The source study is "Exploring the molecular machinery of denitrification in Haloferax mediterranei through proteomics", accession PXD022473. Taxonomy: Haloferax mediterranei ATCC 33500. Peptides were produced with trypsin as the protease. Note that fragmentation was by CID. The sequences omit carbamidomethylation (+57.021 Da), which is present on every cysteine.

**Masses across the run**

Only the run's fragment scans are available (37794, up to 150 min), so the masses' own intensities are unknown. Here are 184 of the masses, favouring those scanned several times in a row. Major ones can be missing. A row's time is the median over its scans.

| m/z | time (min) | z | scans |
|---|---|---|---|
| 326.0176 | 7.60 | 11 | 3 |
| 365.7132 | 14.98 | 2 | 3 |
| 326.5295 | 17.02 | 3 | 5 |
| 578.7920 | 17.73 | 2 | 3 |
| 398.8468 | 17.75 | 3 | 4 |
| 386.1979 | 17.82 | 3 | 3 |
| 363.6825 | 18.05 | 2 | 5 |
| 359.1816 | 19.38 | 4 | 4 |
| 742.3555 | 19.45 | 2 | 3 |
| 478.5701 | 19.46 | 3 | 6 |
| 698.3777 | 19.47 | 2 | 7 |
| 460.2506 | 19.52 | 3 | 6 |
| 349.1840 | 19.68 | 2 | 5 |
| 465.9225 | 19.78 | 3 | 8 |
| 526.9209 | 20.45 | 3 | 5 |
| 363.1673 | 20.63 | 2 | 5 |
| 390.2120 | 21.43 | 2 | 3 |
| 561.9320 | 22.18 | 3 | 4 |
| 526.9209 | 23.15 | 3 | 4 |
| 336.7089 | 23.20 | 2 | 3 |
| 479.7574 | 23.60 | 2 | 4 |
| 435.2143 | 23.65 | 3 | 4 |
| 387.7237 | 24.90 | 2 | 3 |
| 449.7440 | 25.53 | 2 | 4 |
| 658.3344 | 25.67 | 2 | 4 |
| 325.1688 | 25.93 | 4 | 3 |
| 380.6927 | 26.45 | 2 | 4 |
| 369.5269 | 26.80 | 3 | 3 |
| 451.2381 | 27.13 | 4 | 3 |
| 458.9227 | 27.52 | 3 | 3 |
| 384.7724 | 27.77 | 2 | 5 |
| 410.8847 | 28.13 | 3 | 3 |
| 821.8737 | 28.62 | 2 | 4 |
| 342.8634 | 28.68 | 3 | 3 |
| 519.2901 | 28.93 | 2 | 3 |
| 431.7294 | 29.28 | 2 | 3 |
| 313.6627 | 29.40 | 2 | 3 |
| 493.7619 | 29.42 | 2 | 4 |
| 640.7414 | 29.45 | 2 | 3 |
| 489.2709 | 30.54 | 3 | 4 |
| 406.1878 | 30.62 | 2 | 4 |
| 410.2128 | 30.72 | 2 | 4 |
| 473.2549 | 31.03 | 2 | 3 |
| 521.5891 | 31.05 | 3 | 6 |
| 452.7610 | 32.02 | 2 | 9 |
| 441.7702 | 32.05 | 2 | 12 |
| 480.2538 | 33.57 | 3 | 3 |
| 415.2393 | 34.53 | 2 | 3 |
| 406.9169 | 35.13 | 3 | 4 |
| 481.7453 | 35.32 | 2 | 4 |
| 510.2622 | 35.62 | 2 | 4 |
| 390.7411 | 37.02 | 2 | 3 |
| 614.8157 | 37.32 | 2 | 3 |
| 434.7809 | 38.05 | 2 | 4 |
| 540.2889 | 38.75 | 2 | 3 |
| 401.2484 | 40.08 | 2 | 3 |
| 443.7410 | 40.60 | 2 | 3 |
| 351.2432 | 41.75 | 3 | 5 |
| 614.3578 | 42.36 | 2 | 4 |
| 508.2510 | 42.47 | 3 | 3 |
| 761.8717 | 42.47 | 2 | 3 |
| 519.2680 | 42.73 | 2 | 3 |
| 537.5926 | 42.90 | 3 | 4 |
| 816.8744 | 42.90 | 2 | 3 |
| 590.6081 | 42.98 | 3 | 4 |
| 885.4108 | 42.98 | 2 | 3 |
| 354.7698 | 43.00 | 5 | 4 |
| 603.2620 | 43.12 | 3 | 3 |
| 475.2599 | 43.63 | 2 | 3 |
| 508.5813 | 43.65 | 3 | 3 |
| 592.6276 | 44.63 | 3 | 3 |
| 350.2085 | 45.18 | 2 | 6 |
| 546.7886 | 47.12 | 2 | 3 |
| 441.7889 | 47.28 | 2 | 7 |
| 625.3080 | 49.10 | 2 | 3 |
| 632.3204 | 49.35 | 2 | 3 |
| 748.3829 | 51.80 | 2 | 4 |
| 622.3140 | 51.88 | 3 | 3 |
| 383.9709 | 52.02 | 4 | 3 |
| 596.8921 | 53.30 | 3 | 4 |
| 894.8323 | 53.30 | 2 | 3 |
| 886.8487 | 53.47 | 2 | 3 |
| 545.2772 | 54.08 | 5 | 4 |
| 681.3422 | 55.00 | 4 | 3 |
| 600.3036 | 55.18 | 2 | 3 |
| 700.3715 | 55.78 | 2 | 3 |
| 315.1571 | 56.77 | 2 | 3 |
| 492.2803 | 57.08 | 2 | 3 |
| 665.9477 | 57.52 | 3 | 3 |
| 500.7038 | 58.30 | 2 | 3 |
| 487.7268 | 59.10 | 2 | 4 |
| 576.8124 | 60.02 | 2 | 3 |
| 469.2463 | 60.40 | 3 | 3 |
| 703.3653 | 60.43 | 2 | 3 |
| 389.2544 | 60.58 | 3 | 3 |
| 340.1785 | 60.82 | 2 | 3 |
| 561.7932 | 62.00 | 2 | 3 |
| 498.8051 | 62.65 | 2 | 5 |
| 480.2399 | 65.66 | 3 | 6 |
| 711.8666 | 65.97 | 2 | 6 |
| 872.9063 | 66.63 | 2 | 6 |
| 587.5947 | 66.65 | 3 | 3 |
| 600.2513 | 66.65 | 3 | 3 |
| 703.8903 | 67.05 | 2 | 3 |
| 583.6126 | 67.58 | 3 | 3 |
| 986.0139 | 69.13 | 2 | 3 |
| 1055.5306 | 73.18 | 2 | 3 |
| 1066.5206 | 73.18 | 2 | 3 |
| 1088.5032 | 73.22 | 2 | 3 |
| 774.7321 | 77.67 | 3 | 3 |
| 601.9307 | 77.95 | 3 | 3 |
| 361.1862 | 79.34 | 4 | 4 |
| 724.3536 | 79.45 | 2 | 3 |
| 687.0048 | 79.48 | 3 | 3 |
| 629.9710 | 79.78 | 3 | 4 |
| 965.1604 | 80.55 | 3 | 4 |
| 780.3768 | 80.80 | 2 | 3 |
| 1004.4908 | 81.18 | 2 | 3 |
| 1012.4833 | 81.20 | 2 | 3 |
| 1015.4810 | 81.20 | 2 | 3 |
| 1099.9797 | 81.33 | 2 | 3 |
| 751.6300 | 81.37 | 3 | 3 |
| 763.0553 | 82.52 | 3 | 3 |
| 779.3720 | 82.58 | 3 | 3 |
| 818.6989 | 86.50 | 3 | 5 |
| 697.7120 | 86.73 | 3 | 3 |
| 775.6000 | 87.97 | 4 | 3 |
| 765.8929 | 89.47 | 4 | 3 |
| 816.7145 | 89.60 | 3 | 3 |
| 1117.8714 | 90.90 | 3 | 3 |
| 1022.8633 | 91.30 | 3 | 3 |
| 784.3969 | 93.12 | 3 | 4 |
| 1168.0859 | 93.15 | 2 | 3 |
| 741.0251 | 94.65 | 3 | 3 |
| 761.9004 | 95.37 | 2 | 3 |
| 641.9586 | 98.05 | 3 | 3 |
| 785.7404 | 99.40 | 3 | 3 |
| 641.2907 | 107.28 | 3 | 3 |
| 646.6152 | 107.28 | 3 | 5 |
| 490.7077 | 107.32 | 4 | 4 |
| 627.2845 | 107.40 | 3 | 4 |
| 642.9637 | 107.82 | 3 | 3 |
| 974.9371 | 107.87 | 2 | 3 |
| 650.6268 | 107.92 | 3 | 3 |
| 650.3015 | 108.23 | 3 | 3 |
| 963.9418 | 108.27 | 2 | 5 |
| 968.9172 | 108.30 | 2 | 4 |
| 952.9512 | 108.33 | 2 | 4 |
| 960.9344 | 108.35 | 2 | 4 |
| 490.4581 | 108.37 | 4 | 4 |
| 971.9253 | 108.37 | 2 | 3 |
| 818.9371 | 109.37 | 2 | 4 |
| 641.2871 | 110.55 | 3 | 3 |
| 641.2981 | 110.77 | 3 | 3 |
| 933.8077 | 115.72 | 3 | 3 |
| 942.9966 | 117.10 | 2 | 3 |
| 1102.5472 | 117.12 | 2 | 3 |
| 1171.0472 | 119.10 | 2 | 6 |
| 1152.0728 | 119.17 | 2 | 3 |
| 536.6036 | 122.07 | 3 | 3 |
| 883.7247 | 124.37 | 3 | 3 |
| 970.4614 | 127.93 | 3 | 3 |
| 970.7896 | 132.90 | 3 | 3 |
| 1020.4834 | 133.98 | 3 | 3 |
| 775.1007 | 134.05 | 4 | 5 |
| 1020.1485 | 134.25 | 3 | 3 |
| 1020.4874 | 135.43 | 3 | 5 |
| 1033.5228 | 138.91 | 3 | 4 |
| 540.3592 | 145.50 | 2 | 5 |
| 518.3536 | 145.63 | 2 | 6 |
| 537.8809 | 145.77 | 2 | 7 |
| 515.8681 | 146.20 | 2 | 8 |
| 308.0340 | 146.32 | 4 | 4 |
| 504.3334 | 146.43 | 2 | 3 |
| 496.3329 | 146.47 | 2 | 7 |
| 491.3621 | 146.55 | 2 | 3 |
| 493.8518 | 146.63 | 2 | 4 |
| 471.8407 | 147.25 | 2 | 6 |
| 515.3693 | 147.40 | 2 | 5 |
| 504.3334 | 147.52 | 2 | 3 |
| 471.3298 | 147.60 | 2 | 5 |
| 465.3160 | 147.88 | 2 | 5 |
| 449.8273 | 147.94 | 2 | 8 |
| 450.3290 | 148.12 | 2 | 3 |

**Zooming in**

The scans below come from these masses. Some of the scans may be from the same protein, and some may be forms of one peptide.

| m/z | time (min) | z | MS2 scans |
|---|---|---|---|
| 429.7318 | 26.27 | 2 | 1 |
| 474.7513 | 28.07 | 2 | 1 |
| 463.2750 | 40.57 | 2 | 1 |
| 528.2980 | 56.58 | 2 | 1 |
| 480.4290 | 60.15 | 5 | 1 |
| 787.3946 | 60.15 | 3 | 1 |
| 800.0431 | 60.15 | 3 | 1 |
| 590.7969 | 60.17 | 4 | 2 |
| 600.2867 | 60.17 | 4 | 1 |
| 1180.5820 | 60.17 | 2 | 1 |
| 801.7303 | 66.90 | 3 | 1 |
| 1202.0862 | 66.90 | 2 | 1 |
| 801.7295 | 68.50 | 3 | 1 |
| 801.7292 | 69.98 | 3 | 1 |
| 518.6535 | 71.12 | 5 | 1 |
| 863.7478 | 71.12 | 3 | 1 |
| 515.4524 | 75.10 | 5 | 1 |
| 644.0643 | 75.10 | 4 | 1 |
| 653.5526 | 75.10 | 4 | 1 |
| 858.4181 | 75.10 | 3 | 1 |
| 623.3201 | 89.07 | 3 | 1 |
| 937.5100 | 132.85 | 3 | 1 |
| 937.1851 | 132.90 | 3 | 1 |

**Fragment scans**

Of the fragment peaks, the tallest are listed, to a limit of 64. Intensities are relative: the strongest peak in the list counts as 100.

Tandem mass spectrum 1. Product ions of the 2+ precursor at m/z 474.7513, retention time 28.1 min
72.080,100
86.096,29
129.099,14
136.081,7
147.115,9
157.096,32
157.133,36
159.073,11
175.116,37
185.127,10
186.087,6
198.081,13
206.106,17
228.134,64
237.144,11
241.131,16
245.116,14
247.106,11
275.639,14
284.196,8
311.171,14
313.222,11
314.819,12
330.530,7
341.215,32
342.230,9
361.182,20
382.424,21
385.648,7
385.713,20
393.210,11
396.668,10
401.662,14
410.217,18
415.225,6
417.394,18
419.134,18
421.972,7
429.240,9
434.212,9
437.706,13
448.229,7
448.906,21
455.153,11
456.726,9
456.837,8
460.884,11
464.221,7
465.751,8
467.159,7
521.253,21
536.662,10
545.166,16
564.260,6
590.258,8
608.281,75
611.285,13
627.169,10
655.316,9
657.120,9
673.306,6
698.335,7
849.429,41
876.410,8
Rank 1: VGALSGGMTR
Reliability: 0.99
Peak identities:
immonium V: 72.080
immonium L/I: 86.096
a2: 129.099
b2: 157.096
AL-CO internal: 157.133
y1: 175.116
AL internal: 185.127
b3: 228.134
a4: 313.222
b4: 341.215
y7^2+: 361.182
y4: 464.221
precursor-H2O^2+: 465.751
y5: 521.253
y6-H2O: 590.258
y6: 608.281
b8-H2O: 655.316
y9: 849.429

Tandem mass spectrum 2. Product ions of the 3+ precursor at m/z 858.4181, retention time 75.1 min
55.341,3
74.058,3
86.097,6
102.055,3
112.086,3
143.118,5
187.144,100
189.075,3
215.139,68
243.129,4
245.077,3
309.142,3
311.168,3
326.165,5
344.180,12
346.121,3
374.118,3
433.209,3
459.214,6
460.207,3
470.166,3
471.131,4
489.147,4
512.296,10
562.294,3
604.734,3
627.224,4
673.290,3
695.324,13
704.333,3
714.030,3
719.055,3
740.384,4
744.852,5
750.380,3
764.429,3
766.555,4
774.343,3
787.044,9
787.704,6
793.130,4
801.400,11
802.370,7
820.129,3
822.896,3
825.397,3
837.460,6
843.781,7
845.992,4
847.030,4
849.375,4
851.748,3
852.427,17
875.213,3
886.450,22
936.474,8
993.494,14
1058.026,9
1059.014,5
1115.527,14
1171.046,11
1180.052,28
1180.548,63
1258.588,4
Rank 1: TLEDEDVGIIVMHEHDLDHLSR
Reliability: 0.90
Peak identities:
immonium L/I: 86.097
immonium E: 102.055
immonium R-NH3: 112.086
a2: 187.144
b2: 215.139
ED internal: 245.077
b3-H2O: 326.165
b3: 344.180
EDE internal: 374.118
b4: 459.214
EDED internal: 489.147
y4: 512.296
y11^2+: 695.324
y12^2+: 744.852
y13^2+: 801.400
precursor-H2O^3+: 852.427
y15^2+: 886.450
y17^2+: 993.494
y18^2+: 1058.026
y19^2+: 1115.527
y20-H2O^2+: 1171.046
y20^2+: 1180.052
y20^2+ isotope: 1180.548
y10: 1258.588

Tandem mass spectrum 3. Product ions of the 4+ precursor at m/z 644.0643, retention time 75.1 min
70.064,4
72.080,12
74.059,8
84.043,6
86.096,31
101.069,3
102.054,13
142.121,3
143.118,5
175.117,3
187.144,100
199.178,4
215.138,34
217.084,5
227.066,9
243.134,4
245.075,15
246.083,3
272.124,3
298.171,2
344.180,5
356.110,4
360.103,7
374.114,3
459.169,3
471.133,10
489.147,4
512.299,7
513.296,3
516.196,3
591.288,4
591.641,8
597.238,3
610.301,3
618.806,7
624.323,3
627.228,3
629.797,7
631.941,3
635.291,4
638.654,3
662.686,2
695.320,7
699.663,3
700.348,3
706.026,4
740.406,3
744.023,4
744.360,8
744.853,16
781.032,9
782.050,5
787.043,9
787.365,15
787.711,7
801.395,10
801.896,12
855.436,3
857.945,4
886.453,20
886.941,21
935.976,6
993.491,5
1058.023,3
Same neutral mass as scan 2, at another charge and at about the same time. Recurring here: scan 2's b3, y4, y11^2+, y12^2+, y13^2+, y15^2+, y17^2+ and y18^2+.
Rank 1: TLEDEDVGIIVMHEHDLDHLSR
Reliability: 0.99
Peak identities:
immonium V: 72.080
a1: 74.059
immonium E-H2O: 84.043
immonium L/I: 86.096
immonium E: 102.054
y1: 175.117
a2: 187.144
b2: 215.138
ED-H2O internal: 227.066
LE internal: 243.134
ED internal: 245.075
DVG internal: 272.124
b3: 344.180
DED internal: 360.103
DEDV internal: 459.169
EDED internal: 489.147
y4: 512.299
y5-NH3: 610.301
y16^3+: 624.323
y10^2+: 629.797
y11^2+: 695.320
y6: 740.406
y19^3+: 744.023
y19^3+ isotope: 744.360
y12^2+: 744.853
y20^3+: 787.043
y13^2+: 801.395
y13^2+ isotope: 801.896
y7: 855.436
y14^2+: 857.945
y15^2+: 886.453
y16^2+: 935.976
y17^2+: 993.491
y18^2+: 1058.023

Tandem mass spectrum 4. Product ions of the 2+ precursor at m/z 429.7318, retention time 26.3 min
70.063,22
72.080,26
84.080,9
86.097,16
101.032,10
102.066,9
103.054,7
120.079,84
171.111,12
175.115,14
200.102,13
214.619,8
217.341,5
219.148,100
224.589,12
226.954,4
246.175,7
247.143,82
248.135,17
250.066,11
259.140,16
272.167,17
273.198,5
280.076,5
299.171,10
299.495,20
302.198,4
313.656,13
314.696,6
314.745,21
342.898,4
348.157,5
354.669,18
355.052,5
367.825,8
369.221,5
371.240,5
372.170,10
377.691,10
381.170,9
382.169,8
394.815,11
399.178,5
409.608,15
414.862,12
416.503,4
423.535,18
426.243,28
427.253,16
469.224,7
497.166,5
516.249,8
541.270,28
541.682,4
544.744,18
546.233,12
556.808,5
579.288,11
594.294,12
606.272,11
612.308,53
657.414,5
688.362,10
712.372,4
Rank 1: FVADGPPR
Reliability: 0.90
Peak identities:
immonium P: 70.063
immonium V: 72.080
immonium F: 120.079
VA internal: 171.111
a2: 219.148
b2: 247.143
y2: 272.167
y3: 369.221
y4: 426.243
y5: 541.270
y6-H2O: 594.294
y6: 612.308

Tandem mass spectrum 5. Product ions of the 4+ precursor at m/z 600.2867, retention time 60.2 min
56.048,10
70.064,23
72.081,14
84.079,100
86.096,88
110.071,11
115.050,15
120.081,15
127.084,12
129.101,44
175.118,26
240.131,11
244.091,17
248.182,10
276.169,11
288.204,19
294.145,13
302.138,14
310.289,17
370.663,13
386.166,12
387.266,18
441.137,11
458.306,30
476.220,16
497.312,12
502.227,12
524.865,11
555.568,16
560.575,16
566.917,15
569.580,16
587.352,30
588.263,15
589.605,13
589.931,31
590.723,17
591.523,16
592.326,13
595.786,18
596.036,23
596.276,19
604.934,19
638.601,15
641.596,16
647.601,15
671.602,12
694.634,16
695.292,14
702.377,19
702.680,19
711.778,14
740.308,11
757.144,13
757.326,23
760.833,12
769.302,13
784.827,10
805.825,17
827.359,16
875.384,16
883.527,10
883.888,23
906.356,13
Rank 1: KFENIPDEEKDEALDEAVIR plus a potassium ion in place of a proton (+37.956 Da), site not determined
Reliability: 0.40
Peak identities:
immonium P: 70.064
immonium V: 72.081
immonium K-NH3: 84.079
immonium L/I: 86.096
immonium F: 120.081
y1: 175.118
b2: 276.169
y2: 288.204
y3: 387.266
y4: 458.306
b4-NH3: 502.227
y5: 587.352
y15^3+: 589.605
precursor-H2O^4+: 595.786
precursor-NH3^4+: 596.036
b16^3+: 647.601
y6: 702.377
y15-NH3^2+: 875.384
y15^2+: 883.888

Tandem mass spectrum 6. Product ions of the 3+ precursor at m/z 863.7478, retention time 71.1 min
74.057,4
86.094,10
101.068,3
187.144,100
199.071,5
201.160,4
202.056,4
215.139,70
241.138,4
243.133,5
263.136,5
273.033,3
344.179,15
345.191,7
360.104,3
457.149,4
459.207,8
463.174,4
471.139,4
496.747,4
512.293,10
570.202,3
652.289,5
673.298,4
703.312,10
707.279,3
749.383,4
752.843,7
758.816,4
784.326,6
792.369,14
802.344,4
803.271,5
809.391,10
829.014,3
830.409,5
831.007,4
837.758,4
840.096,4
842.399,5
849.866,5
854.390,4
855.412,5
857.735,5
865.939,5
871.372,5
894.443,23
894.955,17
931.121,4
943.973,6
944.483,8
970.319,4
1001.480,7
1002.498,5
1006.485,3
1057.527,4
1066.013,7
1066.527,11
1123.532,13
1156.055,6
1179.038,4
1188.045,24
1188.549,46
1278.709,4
Against scan 2, this peptide measures about 15.99 Da heavier. Shared peaks include that scan's b2, b3, b4 and y4. Shifted by that mass, divided by the ion's charge: that scan's y11^2+ to 703.312, y12^2+ to 752.843, y13^2+ to 809.391, y15^2+ to 894.443, y17^2+ to 1001.480.
Rank 1: TLEDEDVGIIVM[Oxidation]HEHDLDHLSR
Reliability: 0.99
Peak identities:
immonium L/I: 86.094
a2: 187.144
b2: 215.139
LE internal: 243.133
b3: 344.179
DED internal: 360.104
b4: 459.207
y8^2+: 496.747
y4: 512.293
y11^2+: 703.312
y12^2+: 752.843
b7-H2O: 784.326
y20^3+: 792.369
b7: 802.344
y13^2+: 809.391
precursor-H2O^3+: 857.735
y14^2+: 865.939
y15^2+: 894.443
y16^2+: 943.973
y16^2+ isotope: 944.483
y17^2+: 1001.480
y18^2+: 1066.013
y19^2+: 1123.532
y20-H2O^2+: 1179.038
y20^2+: 1188.045
y20^2+ isotope: 1188.549

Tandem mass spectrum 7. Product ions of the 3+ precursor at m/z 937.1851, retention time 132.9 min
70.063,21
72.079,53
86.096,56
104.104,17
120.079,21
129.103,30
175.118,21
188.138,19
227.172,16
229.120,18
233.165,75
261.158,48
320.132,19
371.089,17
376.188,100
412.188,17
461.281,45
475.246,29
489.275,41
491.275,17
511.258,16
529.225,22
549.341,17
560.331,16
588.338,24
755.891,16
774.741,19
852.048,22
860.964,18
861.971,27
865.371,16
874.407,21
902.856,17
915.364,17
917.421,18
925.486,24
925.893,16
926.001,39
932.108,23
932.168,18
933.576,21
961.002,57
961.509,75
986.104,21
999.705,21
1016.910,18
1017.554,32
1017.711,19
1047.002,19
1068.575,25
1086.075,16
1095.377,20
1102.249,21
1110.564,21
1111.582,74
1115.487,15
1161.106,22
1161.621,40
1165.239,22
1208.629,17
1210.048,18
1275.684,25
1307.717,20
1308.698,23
Rank 1: LFDIVSTLAESGVAVVLSSHNLGPVER
Reliability: 0.90
Peak identities:
immonium P: 70.063
immonium V: 72.079
immonium L/I: 86.096
immonium F: 120.079
y1: 175.118
a2: 233.165
b2: 261.158
b3: 376.188
b4: 489.275
b5: 588.338
y17^2+: 860.964
y18^2+: 925.486
y19^2+: 961.002
y19^2+ isotope: 961.509
y20^2+: 1017.554
y22^2+: 1111.582
y23^2+: 1161.106
y11: 1208.629
y12: 1307.717

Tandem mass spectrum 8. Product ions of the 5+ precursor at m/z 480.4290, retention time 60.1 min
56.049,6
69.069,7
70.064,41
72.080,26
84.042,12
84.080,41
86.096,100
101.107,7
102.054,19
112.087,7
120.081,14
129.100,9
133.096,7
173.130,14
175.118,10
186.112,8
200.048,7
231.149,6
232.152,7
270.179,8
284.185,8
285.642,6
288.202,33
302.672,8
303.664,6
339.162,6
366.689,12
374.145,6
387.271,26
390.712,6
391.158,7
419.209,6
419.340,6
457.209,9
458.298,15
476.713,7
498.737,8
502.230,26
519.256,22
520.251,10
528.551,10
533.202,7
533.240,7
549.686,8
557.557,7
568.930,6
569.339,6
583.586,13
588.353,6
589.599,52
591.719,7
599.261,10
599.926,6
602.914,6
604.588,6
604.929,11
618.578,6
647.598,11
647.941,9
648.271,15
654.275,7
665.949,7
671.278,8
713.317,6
Rank 1: KFENIPDEEKDEALDEAVIR with a calcium ion in place of two protons (+37.947 Da); the site is not settled
Reliability: 0.40
Peak identities:
immonium P: 70.064
immonium V: 72.080
immonium K-NH3: 84.080
immonium L/I: 86.096
a1: 101.107
immonium E: 102.054
immonium R-NH3: 112.087
immonium F: 120.081
y1: 175.118
y2: 288.202
y3: 387.271
FEN internal: 391.158
y4: 458.298
b4-NH3: 502.230
b4: 519.256
b13^3+: 528.551
y5-H2O: 569.339
y15^3+: 589.599
b15^3+: 604.588
b16^3+: 647.598
b17^3+: 671.278
y12^2+: 713.317

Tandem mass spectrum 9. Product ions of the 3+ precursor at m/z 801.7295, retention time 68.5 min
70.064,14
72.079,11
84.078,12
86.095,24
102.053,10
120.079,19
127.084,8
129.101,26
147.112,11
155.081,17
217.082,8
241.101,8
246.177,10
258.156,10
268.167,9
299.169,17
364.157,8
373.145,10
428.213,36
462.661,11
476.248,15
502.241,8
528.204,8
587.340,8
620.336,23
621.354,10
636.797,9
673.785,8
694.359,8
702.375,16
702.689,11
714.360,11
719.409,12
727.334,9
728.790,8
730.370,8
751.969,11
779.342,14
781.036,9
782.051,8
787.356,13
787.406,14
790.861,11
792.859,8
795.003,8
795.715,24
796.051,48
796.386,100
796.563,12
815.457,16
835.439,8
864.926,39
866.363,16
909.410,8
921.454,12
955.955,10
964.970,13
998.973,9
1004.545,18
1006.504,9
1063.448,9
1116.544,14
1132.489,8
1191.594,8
Rank 1: K[Carbamyl]FENIPDEEKDEALDEAVIR
Reliability: 0.40
Peak identities:
immonium P: 70.064
immonium V: 72.079
immonium L/I: 86.095
immonium E: 102.053
immonium F: 120.079
y5: 587.340
y12^2+: 694.359
y6: 702.375
precursor-H2O^3+: 795.715
precursor-NH3^3+: 796.051
precursor-NH3^3+ isotope: 796.386
y7: 815.457
y15^2+: 864.926
y16^2+: 921.454
y19^2+: 1116.544

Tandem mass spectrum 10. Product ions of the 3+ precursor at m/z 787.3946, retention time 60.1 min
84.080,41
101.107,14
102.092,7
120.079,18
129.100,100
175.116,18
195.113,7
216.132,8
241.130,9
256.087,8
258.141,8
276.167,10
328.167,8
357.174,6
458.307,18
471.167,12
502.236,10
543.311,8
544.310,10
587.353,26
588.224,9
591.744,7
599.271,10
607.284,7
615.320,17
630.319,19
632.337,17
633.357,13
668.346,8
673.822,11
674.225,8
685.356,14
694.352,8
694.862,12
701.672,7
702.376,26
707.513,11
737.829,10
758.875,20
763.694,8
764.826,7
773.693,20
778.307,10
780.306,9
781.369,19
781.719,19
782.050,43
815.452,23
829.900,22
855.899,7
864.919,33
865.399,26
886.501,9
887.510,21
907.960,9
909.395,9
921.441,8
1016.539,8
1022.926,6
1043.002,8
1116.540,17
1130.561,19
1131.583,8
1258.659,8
Rank 1: KFENIPDEEKDEALDEAVIR
Reliability: 0.99
Peak identities:
immonium K-NH3: 84.080
a1: 101.107
immonium F: 120.079
y1: 175.116
EK internal: 258.141
b2: 276.167
ENI internal: 357.174
y4: 458.307
PDEE internal: 471.167
b4-NH3: 502.236
y5: 587.353
b10-NH3^2+: 607.284
b5-NH3: 615.320
b5: 632.337
y6-NH3: 685.356
y12^2+: 694.352
y6: 702.376
b12^2+: 737.829
y13^2+: 758.875
precursor-NH3^3+: 781.719
precursor-NH3^3+ isotope: 782.050
y7: 815.452
b14^2+: 829.900
y15-H2O^2+: 855.899
y15^2+: 864.919
y8: 886.501
y18^2+: 1043.002
y19^2+: 1116.540
y10: 1130.561
y11: 1258.659

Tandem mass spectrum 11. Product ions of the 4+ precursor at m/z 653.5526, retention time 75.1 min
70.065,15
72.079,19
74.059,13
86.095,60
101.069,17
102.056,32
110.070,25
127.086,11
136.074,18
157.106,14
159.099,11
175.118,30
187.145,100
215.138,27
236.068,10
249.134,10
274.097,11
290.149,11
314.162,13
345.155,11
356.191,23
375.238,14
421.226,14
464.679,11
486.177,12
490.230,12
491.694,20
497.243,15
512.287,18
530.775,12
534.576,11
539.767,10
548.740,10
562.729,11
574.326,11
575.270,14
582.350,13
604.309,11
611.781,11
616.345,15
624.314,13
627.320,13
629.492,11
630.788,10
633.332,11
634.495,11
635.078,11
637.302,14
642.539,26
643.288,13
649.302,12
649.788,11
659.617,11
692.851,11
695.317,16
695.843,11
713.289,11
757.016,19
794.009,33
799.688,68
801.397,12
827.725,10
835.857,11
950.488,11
Rank 1: TLEDEDVGIIVMHEHDLDHLSR plus a calcium ion in place of two protons (+37.947 Da), site not determined
Reliability: 0.40
Peak identities:
immonium V: 72.079
a1: 74.059
immonium L/I: 86.095
immonium E: 102.056
immonium H: 110.070
y1-H2O: 157.106
y1: 175.118
a2: 187.145
b2: 215.138
y5^2+: 314.162
y3: 375.238
y4: 512.287
y16^3+: 624.314
y5: 627.320
precursor-NH3^4+: 649.302
y11^2+: 695.317
y20^3+: 799.688
y13^2+: 801.397

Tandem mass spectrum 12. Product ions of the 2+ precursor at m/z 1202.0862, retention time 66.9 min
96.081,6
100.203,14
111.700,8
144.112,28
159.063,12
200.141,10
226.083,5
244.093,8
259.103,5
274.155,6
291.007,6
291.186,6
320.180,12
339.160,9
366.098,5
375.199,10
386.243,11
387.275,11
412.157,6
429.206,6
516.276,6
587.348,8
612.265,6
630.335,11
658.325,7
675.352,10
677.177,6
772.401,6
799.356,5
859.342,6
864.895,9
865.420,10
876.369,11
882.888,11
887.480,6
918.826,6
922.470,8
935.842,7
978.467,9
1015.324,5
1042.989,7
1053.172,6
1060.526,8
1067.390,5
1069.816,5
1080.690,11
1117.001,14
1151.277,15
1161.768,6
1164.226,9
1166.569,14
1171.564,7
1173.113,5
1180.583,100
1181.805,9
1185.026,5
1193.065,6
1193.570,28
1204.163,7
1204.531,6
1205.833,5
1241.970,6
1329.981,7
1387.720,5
Rank 1: K[Carbamyl]FENIPDEEKDEALDEAVIR
Reliability: 0.40
Peak identities:
a1: 144.112
a2: 291.186
y3: 387.275
y5: 587.348
b5-NH3: 658.325
b5: 675.352
b6: 772.401
y17^2+: 978.467
y18^2+: 1042.989
precursor-H2O^2+: 1193.065
precursor-NH3^2+: 1193.570
y12: 1387.720

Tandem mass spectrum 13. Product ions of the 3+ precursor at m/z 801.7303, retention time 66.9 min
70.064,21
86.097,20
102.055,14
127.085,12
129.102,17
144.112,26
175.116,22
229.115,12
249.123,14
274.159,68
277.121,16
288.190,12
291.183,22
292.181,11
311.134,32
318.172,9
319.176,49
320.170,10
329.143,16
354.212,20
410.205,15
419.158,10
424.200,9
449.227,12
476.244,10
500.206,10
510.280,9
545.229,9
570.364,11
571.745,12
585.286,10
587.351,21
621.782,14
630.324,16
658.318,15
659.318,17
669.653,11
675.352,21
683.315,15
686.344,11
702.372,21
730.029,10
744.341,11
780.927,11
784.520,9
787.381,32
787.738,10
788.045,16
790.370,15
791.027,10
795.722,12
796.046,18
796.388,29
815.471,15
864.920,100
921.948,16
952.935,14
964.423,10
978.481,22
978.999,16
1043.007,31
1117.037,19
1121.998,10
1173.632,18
Rank 1: K[Carbamyl]FENIPDEEKDEALDEAVIR
Reliability: 0.40
Peak identities:
immonium P: 70.064
immonium L/I: 86.097
immonium E: 102.055
a1: 144.112
y1: 175.116
a2: 291.183
b2: 319.176
b4-NH3: 545.229
y5: 587.351
b5-NH3: 658.318
b5: 675.352
y6: 702.372
precursor-H2O^3+: 795.722
precursor-NH3^3+: 796.046
precursor-NH3^3+ isotope: 796.388
y7: 815.471
y15^2+: 864.920
b16-H2O^2+: 964.423
y17^2+: 978.481
y18^2+: 1043.007

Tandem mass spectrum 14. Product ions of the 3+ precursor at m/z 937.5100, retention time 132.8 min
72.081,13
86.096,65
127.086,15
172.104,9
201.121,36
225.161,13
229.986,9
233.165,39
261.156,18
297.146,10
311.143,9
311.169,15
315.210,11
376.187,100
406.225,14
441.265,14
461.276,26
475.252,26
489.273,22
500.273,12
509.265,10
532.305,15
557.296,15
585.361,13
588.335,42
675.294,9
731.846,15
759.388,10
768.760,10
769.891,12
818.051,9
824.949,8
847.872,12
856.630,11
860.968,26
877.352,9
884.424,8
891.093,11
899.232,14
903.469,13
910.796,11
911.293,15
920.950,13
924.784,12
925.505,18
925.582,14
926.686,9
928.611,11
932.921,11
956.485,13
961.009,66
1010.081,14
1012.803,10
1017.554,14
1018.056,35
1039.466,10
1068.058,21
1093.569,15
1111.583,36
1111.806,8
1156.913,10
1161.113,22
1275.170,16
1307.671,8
Rank 1: LFDIVSTLAESGVAVVLSSHNLGPVER as its M+1 isotope
Reliability: 0.90
Peak identities:
immonium V: 72.081
immonium L/I: 86.096
LS internal: 201.121
a2: 233.165
b2: 261.156
b3: 376.187
a4: 461.276
FDIV internal: 475.252
b4: 489.273
y4: 500.273
y5: 557.296
b5: 588.335
y17^2+: 860.968
y8-H2O: 903.469
y18^2+: 925.505
y19^2+: 961.009
y20^2+: 1017.554
y20^2+ isotope: 1018.056
y21^2+: 1068.058
y22^2+: 1111.583
y23^2+: 1161.113
y25^2+: 1275.170
y12: 1307.671

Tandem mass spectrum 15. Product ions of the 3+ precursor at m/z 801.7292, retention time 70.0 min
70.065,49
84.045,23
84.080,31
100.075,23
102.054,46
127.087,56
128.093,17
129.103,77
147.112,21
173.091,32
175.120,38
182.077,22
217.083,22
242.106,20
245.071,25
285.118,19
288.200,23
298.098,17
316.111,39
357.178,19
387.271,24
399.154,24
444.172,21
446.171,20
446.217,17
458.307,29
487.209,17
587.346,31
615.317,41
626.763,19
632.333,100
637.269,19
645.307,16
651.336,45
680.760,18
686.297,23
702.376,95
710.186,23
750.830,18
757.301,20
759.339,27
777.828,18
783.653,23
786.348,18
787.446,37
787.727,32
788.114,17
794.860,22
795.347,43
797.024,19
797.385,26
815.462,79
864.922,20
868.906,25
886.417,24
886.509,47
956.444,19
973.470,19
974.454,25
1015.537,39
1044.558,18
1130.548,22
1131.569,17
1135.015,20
Relative to scan 10, the neutral mass is about 43.00 Da heavier. Recurring here: that scan's b5, y1, y4, y5, y6, y7, y8 and y10. Moved by the same mass, divided by the ion's charge: that scan's b12^2+ to 759.339, y15^2+ to 886.417.
Rank 1: KFENIPDEEK[Carbamyl]DEALDEAVIR
Reliability: 0.90
Peak identities:
immonium P: 70.065
immonium E-H2O: 84.045
immonium K-NH3: 84.080
immonium E: 102.054
y1: 175.120
y2: 288.200
DEA internal: 316.111
ENI internal: 357.178
y3: 387.271
y4: 458.307
y5: 587.346
b5-NH3: 615.317
b5: 632.333
y11^2+: 651.336
b11-NH3^2+: 686.297
y6: 702.376
b12-NH3^2+: 750.830
PDEEK[Carbamyl]D internal: 757.301
b12^2+: 759.339
b13-NH3^2+: 786.348
b13^2+: 794.860
y7: 815.462
y15^2+: 886.417
y8: 886.509
b8-NH3: 956.444
b8: 973.470
y9: 1015.537
y10: 1130.548

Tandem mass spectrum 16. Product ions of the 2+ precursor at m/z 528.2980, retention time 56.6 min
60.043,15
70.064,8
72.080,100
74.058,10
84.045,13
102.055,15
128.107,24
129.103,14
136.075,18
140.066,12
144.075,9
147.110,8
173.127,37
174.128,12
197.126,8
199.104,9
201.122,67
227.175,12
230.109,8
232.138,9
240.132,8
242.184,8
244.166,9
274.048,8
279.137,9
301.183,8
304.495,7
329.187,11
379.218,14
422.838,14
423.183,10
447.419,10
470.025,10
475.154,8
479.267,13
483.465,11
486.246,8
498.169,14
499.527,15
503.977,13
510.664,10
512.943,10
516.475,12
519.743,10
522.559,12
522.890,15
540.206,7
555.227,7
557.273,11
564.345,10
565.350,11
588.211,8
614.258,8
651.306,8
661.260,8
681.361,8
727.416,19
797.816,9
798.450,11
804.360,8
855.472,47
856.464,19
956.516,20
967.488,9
Rank 1: VTGAYYLIR
Reliability: 0.99
Peak identities:
immonium V: 72.080
immonium Y: 136.075
a2: 173.127
b2: 201.122
b3-H2O: 240.132
b4: 329.187
y4: 564.345
y5: 727.416
y6: 798.450
y7: 855.472
y8: 956.516

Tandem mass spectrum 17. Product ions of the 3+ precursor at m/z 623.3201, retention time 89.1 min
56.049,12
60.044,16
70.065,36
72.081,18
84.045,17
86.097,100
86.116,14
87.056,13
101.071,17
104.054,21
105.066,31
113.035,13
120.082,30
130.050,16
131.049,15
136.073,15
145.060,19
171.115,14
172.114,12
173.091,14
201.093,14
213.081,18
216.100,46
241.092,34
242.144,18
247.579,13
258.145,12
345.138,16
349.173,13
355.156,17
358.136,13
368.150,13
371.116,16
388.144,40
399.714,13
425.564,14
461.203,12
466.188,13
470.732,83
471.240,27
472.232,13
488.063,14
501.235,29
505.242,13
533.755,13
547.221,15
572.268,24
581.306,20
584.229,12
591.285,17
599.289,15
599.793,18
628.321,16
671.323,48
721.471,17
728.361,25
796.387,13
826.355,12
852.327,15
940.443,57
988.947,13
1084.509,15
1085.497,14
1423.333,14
Rank 1: [Carbamyl]-SQEIAVIGSPDFTTGFR
Reliability: 0.90
Peak identities:
immonium S: 60.044
immonium P: 70.065
immonium V: 72.081
immonium E-H2O: 84.045
immonium L/I: 86.097
immonium Q: 101.071
immonium F: 120.082
GS internal: 145.060
b2-H2O: 241.092
IGS internal: 258.145
b3-NH3: 371.116
b3: 388.144
PDFT internal: 461.203
y8^2+: 470.732
b4: 501.235
y9-H2O^2+: 505.242
y10-H2O^2+: 533.755
b5: 572.268
y5: 581.306
y11^2+: 599.289
y11^2+ isotope: 599.793
b6: 671.323
y6: 728.361
y8: 940.443
y10: 1084.509

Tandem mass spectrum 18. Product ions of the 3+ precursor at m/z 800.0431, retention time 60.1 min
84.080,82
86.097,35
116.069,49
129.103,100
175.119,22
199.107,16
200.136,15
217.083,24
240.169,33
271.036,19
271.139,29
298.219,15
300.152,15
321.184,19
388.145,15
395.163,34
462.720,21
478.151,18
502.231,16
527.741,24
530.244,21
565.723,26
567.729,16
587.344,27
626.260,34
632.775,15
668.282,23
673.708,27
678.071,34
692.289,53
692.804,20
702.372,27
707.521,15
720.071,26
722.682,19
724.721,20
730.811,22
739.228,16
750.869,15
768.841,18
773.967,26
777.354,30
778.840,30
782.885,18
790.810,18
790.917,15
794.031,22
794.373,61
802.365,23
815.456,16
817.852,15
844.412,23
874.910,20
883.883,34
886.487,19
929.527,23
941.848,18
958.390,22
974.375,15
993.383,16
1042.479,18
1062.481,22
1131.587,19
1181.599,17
Rank 1: KFENIPDEEKDEALDEAVIR with a calcium ion in place of two protons (+37.947 Da); the site is not settled
Reliability: 0.40
Peak identities:
immonium K-NH3: 84.080
immonium L/I: 86.097
y1: 175.119
ALD internal: 300.152
b4-NH3: 502.231
y5: 587.344
b11^2+: 692.289
y6: 702.372
y13-H2O^2+: 768.841
precursor-H2O^3+: 794.031
y7: 815.456
b7: 844.412
y15^2+: 883.883
y8: 886.487

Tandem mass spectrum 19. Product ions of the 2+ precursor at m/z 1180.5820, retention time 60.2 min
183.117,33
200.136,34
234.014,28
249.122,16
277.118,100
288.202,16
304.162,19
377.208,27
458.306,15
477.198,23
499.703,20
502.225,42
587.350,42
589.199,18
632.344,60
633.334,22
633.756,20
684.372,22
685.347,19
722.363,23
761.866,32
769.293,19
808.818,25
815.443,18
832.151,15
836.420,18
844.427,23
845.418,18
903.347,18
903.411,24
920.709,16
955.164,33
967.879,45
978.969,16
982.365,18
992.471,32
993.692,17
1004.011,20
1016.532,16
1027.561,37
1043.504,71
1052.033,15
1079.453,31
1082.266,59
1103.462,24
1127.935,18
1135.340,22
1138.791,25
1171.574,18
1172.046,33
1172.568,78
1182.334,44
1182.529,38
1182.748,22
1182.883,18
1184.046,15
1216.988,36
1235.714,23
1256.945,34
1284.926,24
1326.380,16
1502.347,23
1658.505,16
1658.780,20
The same neutral mass as scan 10, in a different charge state and at about the same time. Recurring here: scan 10's b5, y4 and y5.
Rank 1: KFENIPDEEKDEALDEAVIR
Reliability: 0.90
Peak identities:
y2: 288.202
y4: 458.306
b4-NH3: 502.225
y5: 587.350
b5: 632.344
y6-H2O: 684.372
y6-NH3: 685.347
b7: 844.427
precursor-H2O^2+: 1171.574
b14: 1658.780

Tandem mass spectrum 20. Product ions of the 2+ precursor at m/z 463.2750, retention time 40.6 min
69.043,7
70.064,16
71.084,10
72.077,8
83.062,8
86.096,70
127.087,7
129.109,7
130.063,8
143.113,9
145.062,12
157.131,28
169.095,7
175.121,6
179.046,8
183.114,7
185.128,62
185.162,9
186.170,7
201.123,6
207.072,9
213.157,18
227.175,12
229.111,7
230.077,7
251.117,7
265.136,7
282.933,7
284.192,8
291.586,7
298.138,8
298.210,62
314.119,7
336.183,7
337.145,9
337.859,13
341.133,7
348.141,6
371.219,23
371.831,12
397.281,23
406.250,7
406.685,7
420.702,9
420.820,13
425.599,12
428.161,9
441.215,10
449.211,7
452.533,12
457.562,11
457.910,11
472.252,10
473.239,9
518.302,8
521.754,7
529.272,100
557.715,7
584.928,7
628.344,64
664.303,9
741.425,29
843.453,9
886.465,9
Rank 1: ALIVGPAER
Reliability: 0.95
Peak identities:
immonium P: 70.064
immonium L/I: 86.096
a2: 157.131
PA internal: 169.095
y1: 175.121
b2: 185.128
LI internal: 227.175
y5^2+: 265.136
PAE internal: 298.138
b3: 298.210
y7^2+: 371.219
b4: 397.281
y4: 472.252
y5: 529.272
y6: 628.344
y7: 741.425

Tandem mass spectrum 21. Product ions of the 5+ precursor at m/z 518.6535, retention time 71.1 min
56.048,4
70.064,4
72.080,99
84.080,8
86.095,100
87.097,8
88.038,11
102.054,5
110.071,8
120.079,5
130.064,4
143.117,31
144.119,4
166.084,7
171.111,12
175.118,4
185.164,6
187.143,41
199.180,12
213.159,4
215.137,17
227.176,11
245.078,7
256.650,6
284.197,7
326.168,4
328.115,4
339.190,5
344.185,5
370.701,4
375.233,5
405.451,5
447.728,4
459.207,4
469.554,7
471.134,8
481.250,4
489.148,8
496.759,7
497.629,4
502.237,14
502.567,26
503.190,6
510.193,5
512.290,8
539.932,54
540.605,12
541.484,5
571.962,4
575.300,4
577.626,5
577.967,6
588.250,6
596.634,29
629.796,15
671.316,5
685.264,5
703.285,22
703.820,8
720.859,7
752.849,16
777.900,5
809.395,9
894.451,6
The same neutral mass as scan 6, in a different charge state and at about the same time. The peaks in common include scan 6's b2, b3, b4, y4, y12^2+, y13^2+ and y15^2+.
Rank 1: TLEDEDVGIIVM[Oxidation]HEHDLDHLSR
Reliability: 0.99
Peak identities:
immonium V: 72.080
immonium L/I: 86.095
immonium D: 88.038
immonium E: 102.054
immonium H: 110.071
GI-CO internal: 143.117
GI-CO internal isotope: 144.119
GI internal: 171.111
y1: 175.118
IV-CO internal: 185.164
a2: 187.143
II-CO internal: 199.180
IV internal: 213.159
b2: 215.137
II internal: 227.176
ED internal: 245.078
y4^2+: 256.650
GII internal: 284.197
b3-H2O: 326.168
b3: 344.185
y6^2+: 370.701
y3: 375.233
b4: 459.207
EDED internal: 489.148
y12^3+: 502.237
y4: 512.290
y13^3+: 539.932
y14^3+: 577.626
b5: 588.250
y15^3+: 596.634
y10^2+: 629.796
b6-H2O: 685.264
b6: 703.285
y12^2+: 752.849
y13^2+: 809.395
y15^2+: 894.451

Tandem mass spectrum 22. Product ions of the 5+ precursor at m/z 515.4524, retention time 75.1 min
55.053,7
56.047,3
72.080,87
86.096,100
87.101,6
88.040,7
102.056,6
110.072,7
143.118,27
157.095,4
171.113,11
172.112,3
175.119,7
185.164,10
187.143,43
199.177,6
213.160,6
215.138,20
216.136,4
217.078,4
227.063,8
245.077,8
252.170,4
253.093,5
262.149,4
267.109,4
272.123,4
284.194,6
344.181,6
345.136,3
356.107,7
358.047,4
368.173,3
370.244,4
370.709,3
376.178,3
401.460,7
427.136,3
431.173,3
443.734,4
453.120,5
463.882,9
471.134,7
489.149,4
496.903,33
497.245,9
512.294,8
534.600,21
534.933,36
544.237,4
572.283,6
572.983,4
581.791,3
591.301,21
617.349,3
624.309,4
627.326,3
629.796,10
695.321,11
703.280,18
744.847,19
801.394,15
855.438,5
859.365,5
The same neutral mass as scan 3, at another charge and at about the same time. Recurring here: scan 3's b3, y1, y4, y7, y10^2+, y11^2+, y12^2+ and y13^2+.
Rank 1: TLEDEDVGIIVMHEHDLDHLSR
Reliability: 0.99
Peak identities:
immonium V: 72.080
immonium L/I: 86.096
immonium L/I isotope: 87.101
immonium D: 88.040
immonium E: 102.056
immonium H: 110.072
GI-CO internal: 143.118
VG internal: 157.095
GI internal: 171.113
y1: 175.119
IV-CO internal: 185.164
a2: 187.143
IV internal: 213.160
b2: 215.138
ED internal: 245.077
HD internal: 253.093
y2: 262.149
HE internal: 267.109
DVG internal: 272.123
GII internal: 284.194
b3: 344.181
VMH internal: 368.173
y6^2+: 370.709
y11^3+: 463.882
EDED internal: 489.149
y12^3+: 496.903
y4: 512.294
y13^3+: 534.600
y13^3+ isotope: 534.933
y14^3+: 572.283
y15^3+: 591.301
y5: 627.326
y10^2+: 629.796
y11^2+: 695.321
b6: 703.280
y12^2+: 744.847
y13^2+: 801.394
y7: 855.438
b8: 859.365

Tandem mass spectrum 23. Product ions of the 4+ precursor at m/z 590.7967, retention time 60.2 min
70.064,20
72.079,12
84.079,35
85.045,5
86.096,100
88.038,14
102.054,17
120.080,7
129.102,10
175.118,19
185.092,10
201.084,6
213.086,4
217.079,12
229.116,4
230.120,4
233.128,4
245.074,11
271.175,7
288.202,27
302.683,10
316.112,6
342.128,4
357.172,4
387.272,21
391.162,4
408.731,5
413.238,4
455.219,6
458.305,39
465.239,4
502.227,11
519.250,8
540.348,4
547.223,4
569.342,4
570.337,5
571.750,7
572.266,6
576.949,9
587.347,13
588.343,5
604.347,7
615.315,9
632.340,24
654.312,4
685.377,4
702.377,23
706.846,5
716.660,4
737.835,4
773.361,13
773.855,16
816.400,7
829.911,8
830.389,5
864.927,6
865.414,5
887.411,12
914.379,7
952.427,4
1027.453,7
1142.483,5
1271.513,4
The same neutral mass as scan 10, in a different charge state and at about the same time. Shared peaks include scan 10's b5, b12^2+, b14^2+, y1, y4, y5, y6 and y15^2+.
Rank 1: KFENIPDEEKDEALDEAVIR
Reliability: 0.99
Peak identities:
immonium P: 70.064
immonium V: 72.079
immonium K-NH3: 84.079
immonium L/I: 86.096
immonium D: 88.038
immonium E: 102.054
immonium F: 120.080
y1: 175.118
PD-CO internal: 185.092
PD internal: 213.086
DE-CO internal: 217.079
LD internal: 229.116
DE internal: 245.074
y2-NH3: 271.175
y2: 288.202
DEA internal: 316.112
PDE internal: 342.128
y3: 387.272
FEN internal: 391.162
EAVI internal: 413.238
y4: 458.305
b4-NH3: 502.227
b4: 519.250
y5-H2O: 569.342
y15^3+: 576.949
y5: 587.347
a5: 604.347
b5-NH3: 615.315
b5: 632.340
y6: 702.377
b12^2+: 737.835
b13^2+: 773.361
y14^2+: 816.400
b14^2+: 829.911
y15^2+: 864.927
b15^2+: 887.411

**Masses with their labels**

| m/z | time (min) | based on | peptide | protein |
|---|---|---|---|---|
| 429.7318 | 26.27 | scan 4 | FVADGPPR | abc12A |
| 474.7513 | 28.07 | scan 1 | VGALSGGMTR | abc12A |
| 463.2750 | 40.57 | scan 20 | ALIVGPAER | Transporter (I3RB05) |
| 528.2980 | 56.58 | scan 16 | VTGAYYLIR | Transporter (I3RB05) |
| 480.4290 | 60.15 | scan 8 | KFENIPDEEKDEALDEAVIR with a calcium ion in place of two protons (+37.947 Da); the site is not settled (only a guess) | atpF, if the peptide is right |
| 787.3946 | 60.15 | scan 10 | KFENIPDEEKDEALDEAVIR | atpF |
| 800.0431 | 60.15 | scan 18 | KFENIPDEEKDEALDEAVIR plus a calcium ion in place of two protons (+37.947 Da), site not determined (only a guess) | atpF, if the peptide is right |
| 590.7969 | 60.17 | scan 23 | KFENIPDEEKDEALDEAVIR | atpF |
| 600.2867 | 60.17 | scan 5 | KFENIPDEEKDEALDEAVIR with a potassium ion in place of a proton (+37.956 Da); the site is not settled (only a guess) | atpF, if the peptide is right |
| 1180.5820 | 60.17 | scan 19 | KFENIPDEEKDEALDEAVIR | atpF |
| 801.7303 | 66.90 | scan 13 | K[Carbamyl]FENIPDEEKDEALDEAVIR (only a guess) | atpF, if the peptide is right |
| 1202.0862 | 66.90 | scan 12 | K[Carbamyl]FENIPDEEKDEALDEAVIR (only a guess) | atpF, if the peptide is right |
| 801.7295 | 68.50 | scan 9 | K[Carbamyl]FENIPDEEKDEALDEAVIR (only a guess) | atpF, if the peptide is right |
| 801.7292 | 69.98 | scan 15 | KFENIPDEEK[Carbamyl]DEALDEAVIR | atpF |
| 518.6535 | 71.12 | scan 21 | TLEDEDVGIIVM[Oxidation]HEHDLDHLSR | atpF |
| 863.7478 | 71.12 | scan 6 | TLEDEDVGIIVM[Oxidation]HEHDLDHLSR | atpF |
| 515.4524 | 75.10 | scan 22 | TLEDEDVGIIVMHEHDLDHLSR | atpF |
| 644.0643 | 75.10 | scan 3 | TLEDEDVGIIVMHEHDLDHLSR | atpF |
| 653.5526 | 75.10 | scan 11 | TLEDEDVGIIVMHEHDLDHLSR, carrying a calcium ion in place of two protons (+37.947 Da) at an undetermined site (only a guess) | atpF, if the peptide is right |
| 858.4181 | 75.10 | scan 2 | TLEDEDVGIIVMHEHDLDHLSR | atpF |
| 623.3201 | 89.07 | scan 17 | [Carbamyl]-SQEIAVIGSPDFTTGFR | atpF |
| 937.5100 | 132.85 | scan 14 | LFDIVSTLAESGVAVVLSSHNLGPVER as its M+1 isotope | abc12A |
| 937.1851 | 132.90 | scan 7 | LFDIVSTLAESGVAVVLSSHNLGPVER | abc12A |

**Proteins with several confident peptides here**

- Scans 1, 4, 7 and 14: 3 peptides of ABC transporter ATP-binding protein (abc12A, I3R2X6). These scans cover residues 164-173, 205-231 and 244-251 of its 278 residues.
- Scans 2, 3, 6, 10, 15, 17, 19, 21, 22 and 23: 3 peptides of A-type ATP synthase subunit F (atpF, I3R1D0). These scans cover residues 2-18 and 24-65 of its 106 residues. Scans 5, 8, 9, 11, 12, 13 and 18 may belong here too.
- Scans 16 and 20: 2 peptides of Transporter (HFX_6293, I3RB05). These scans cover residues 363-371 and 377-385 of its 436 residues.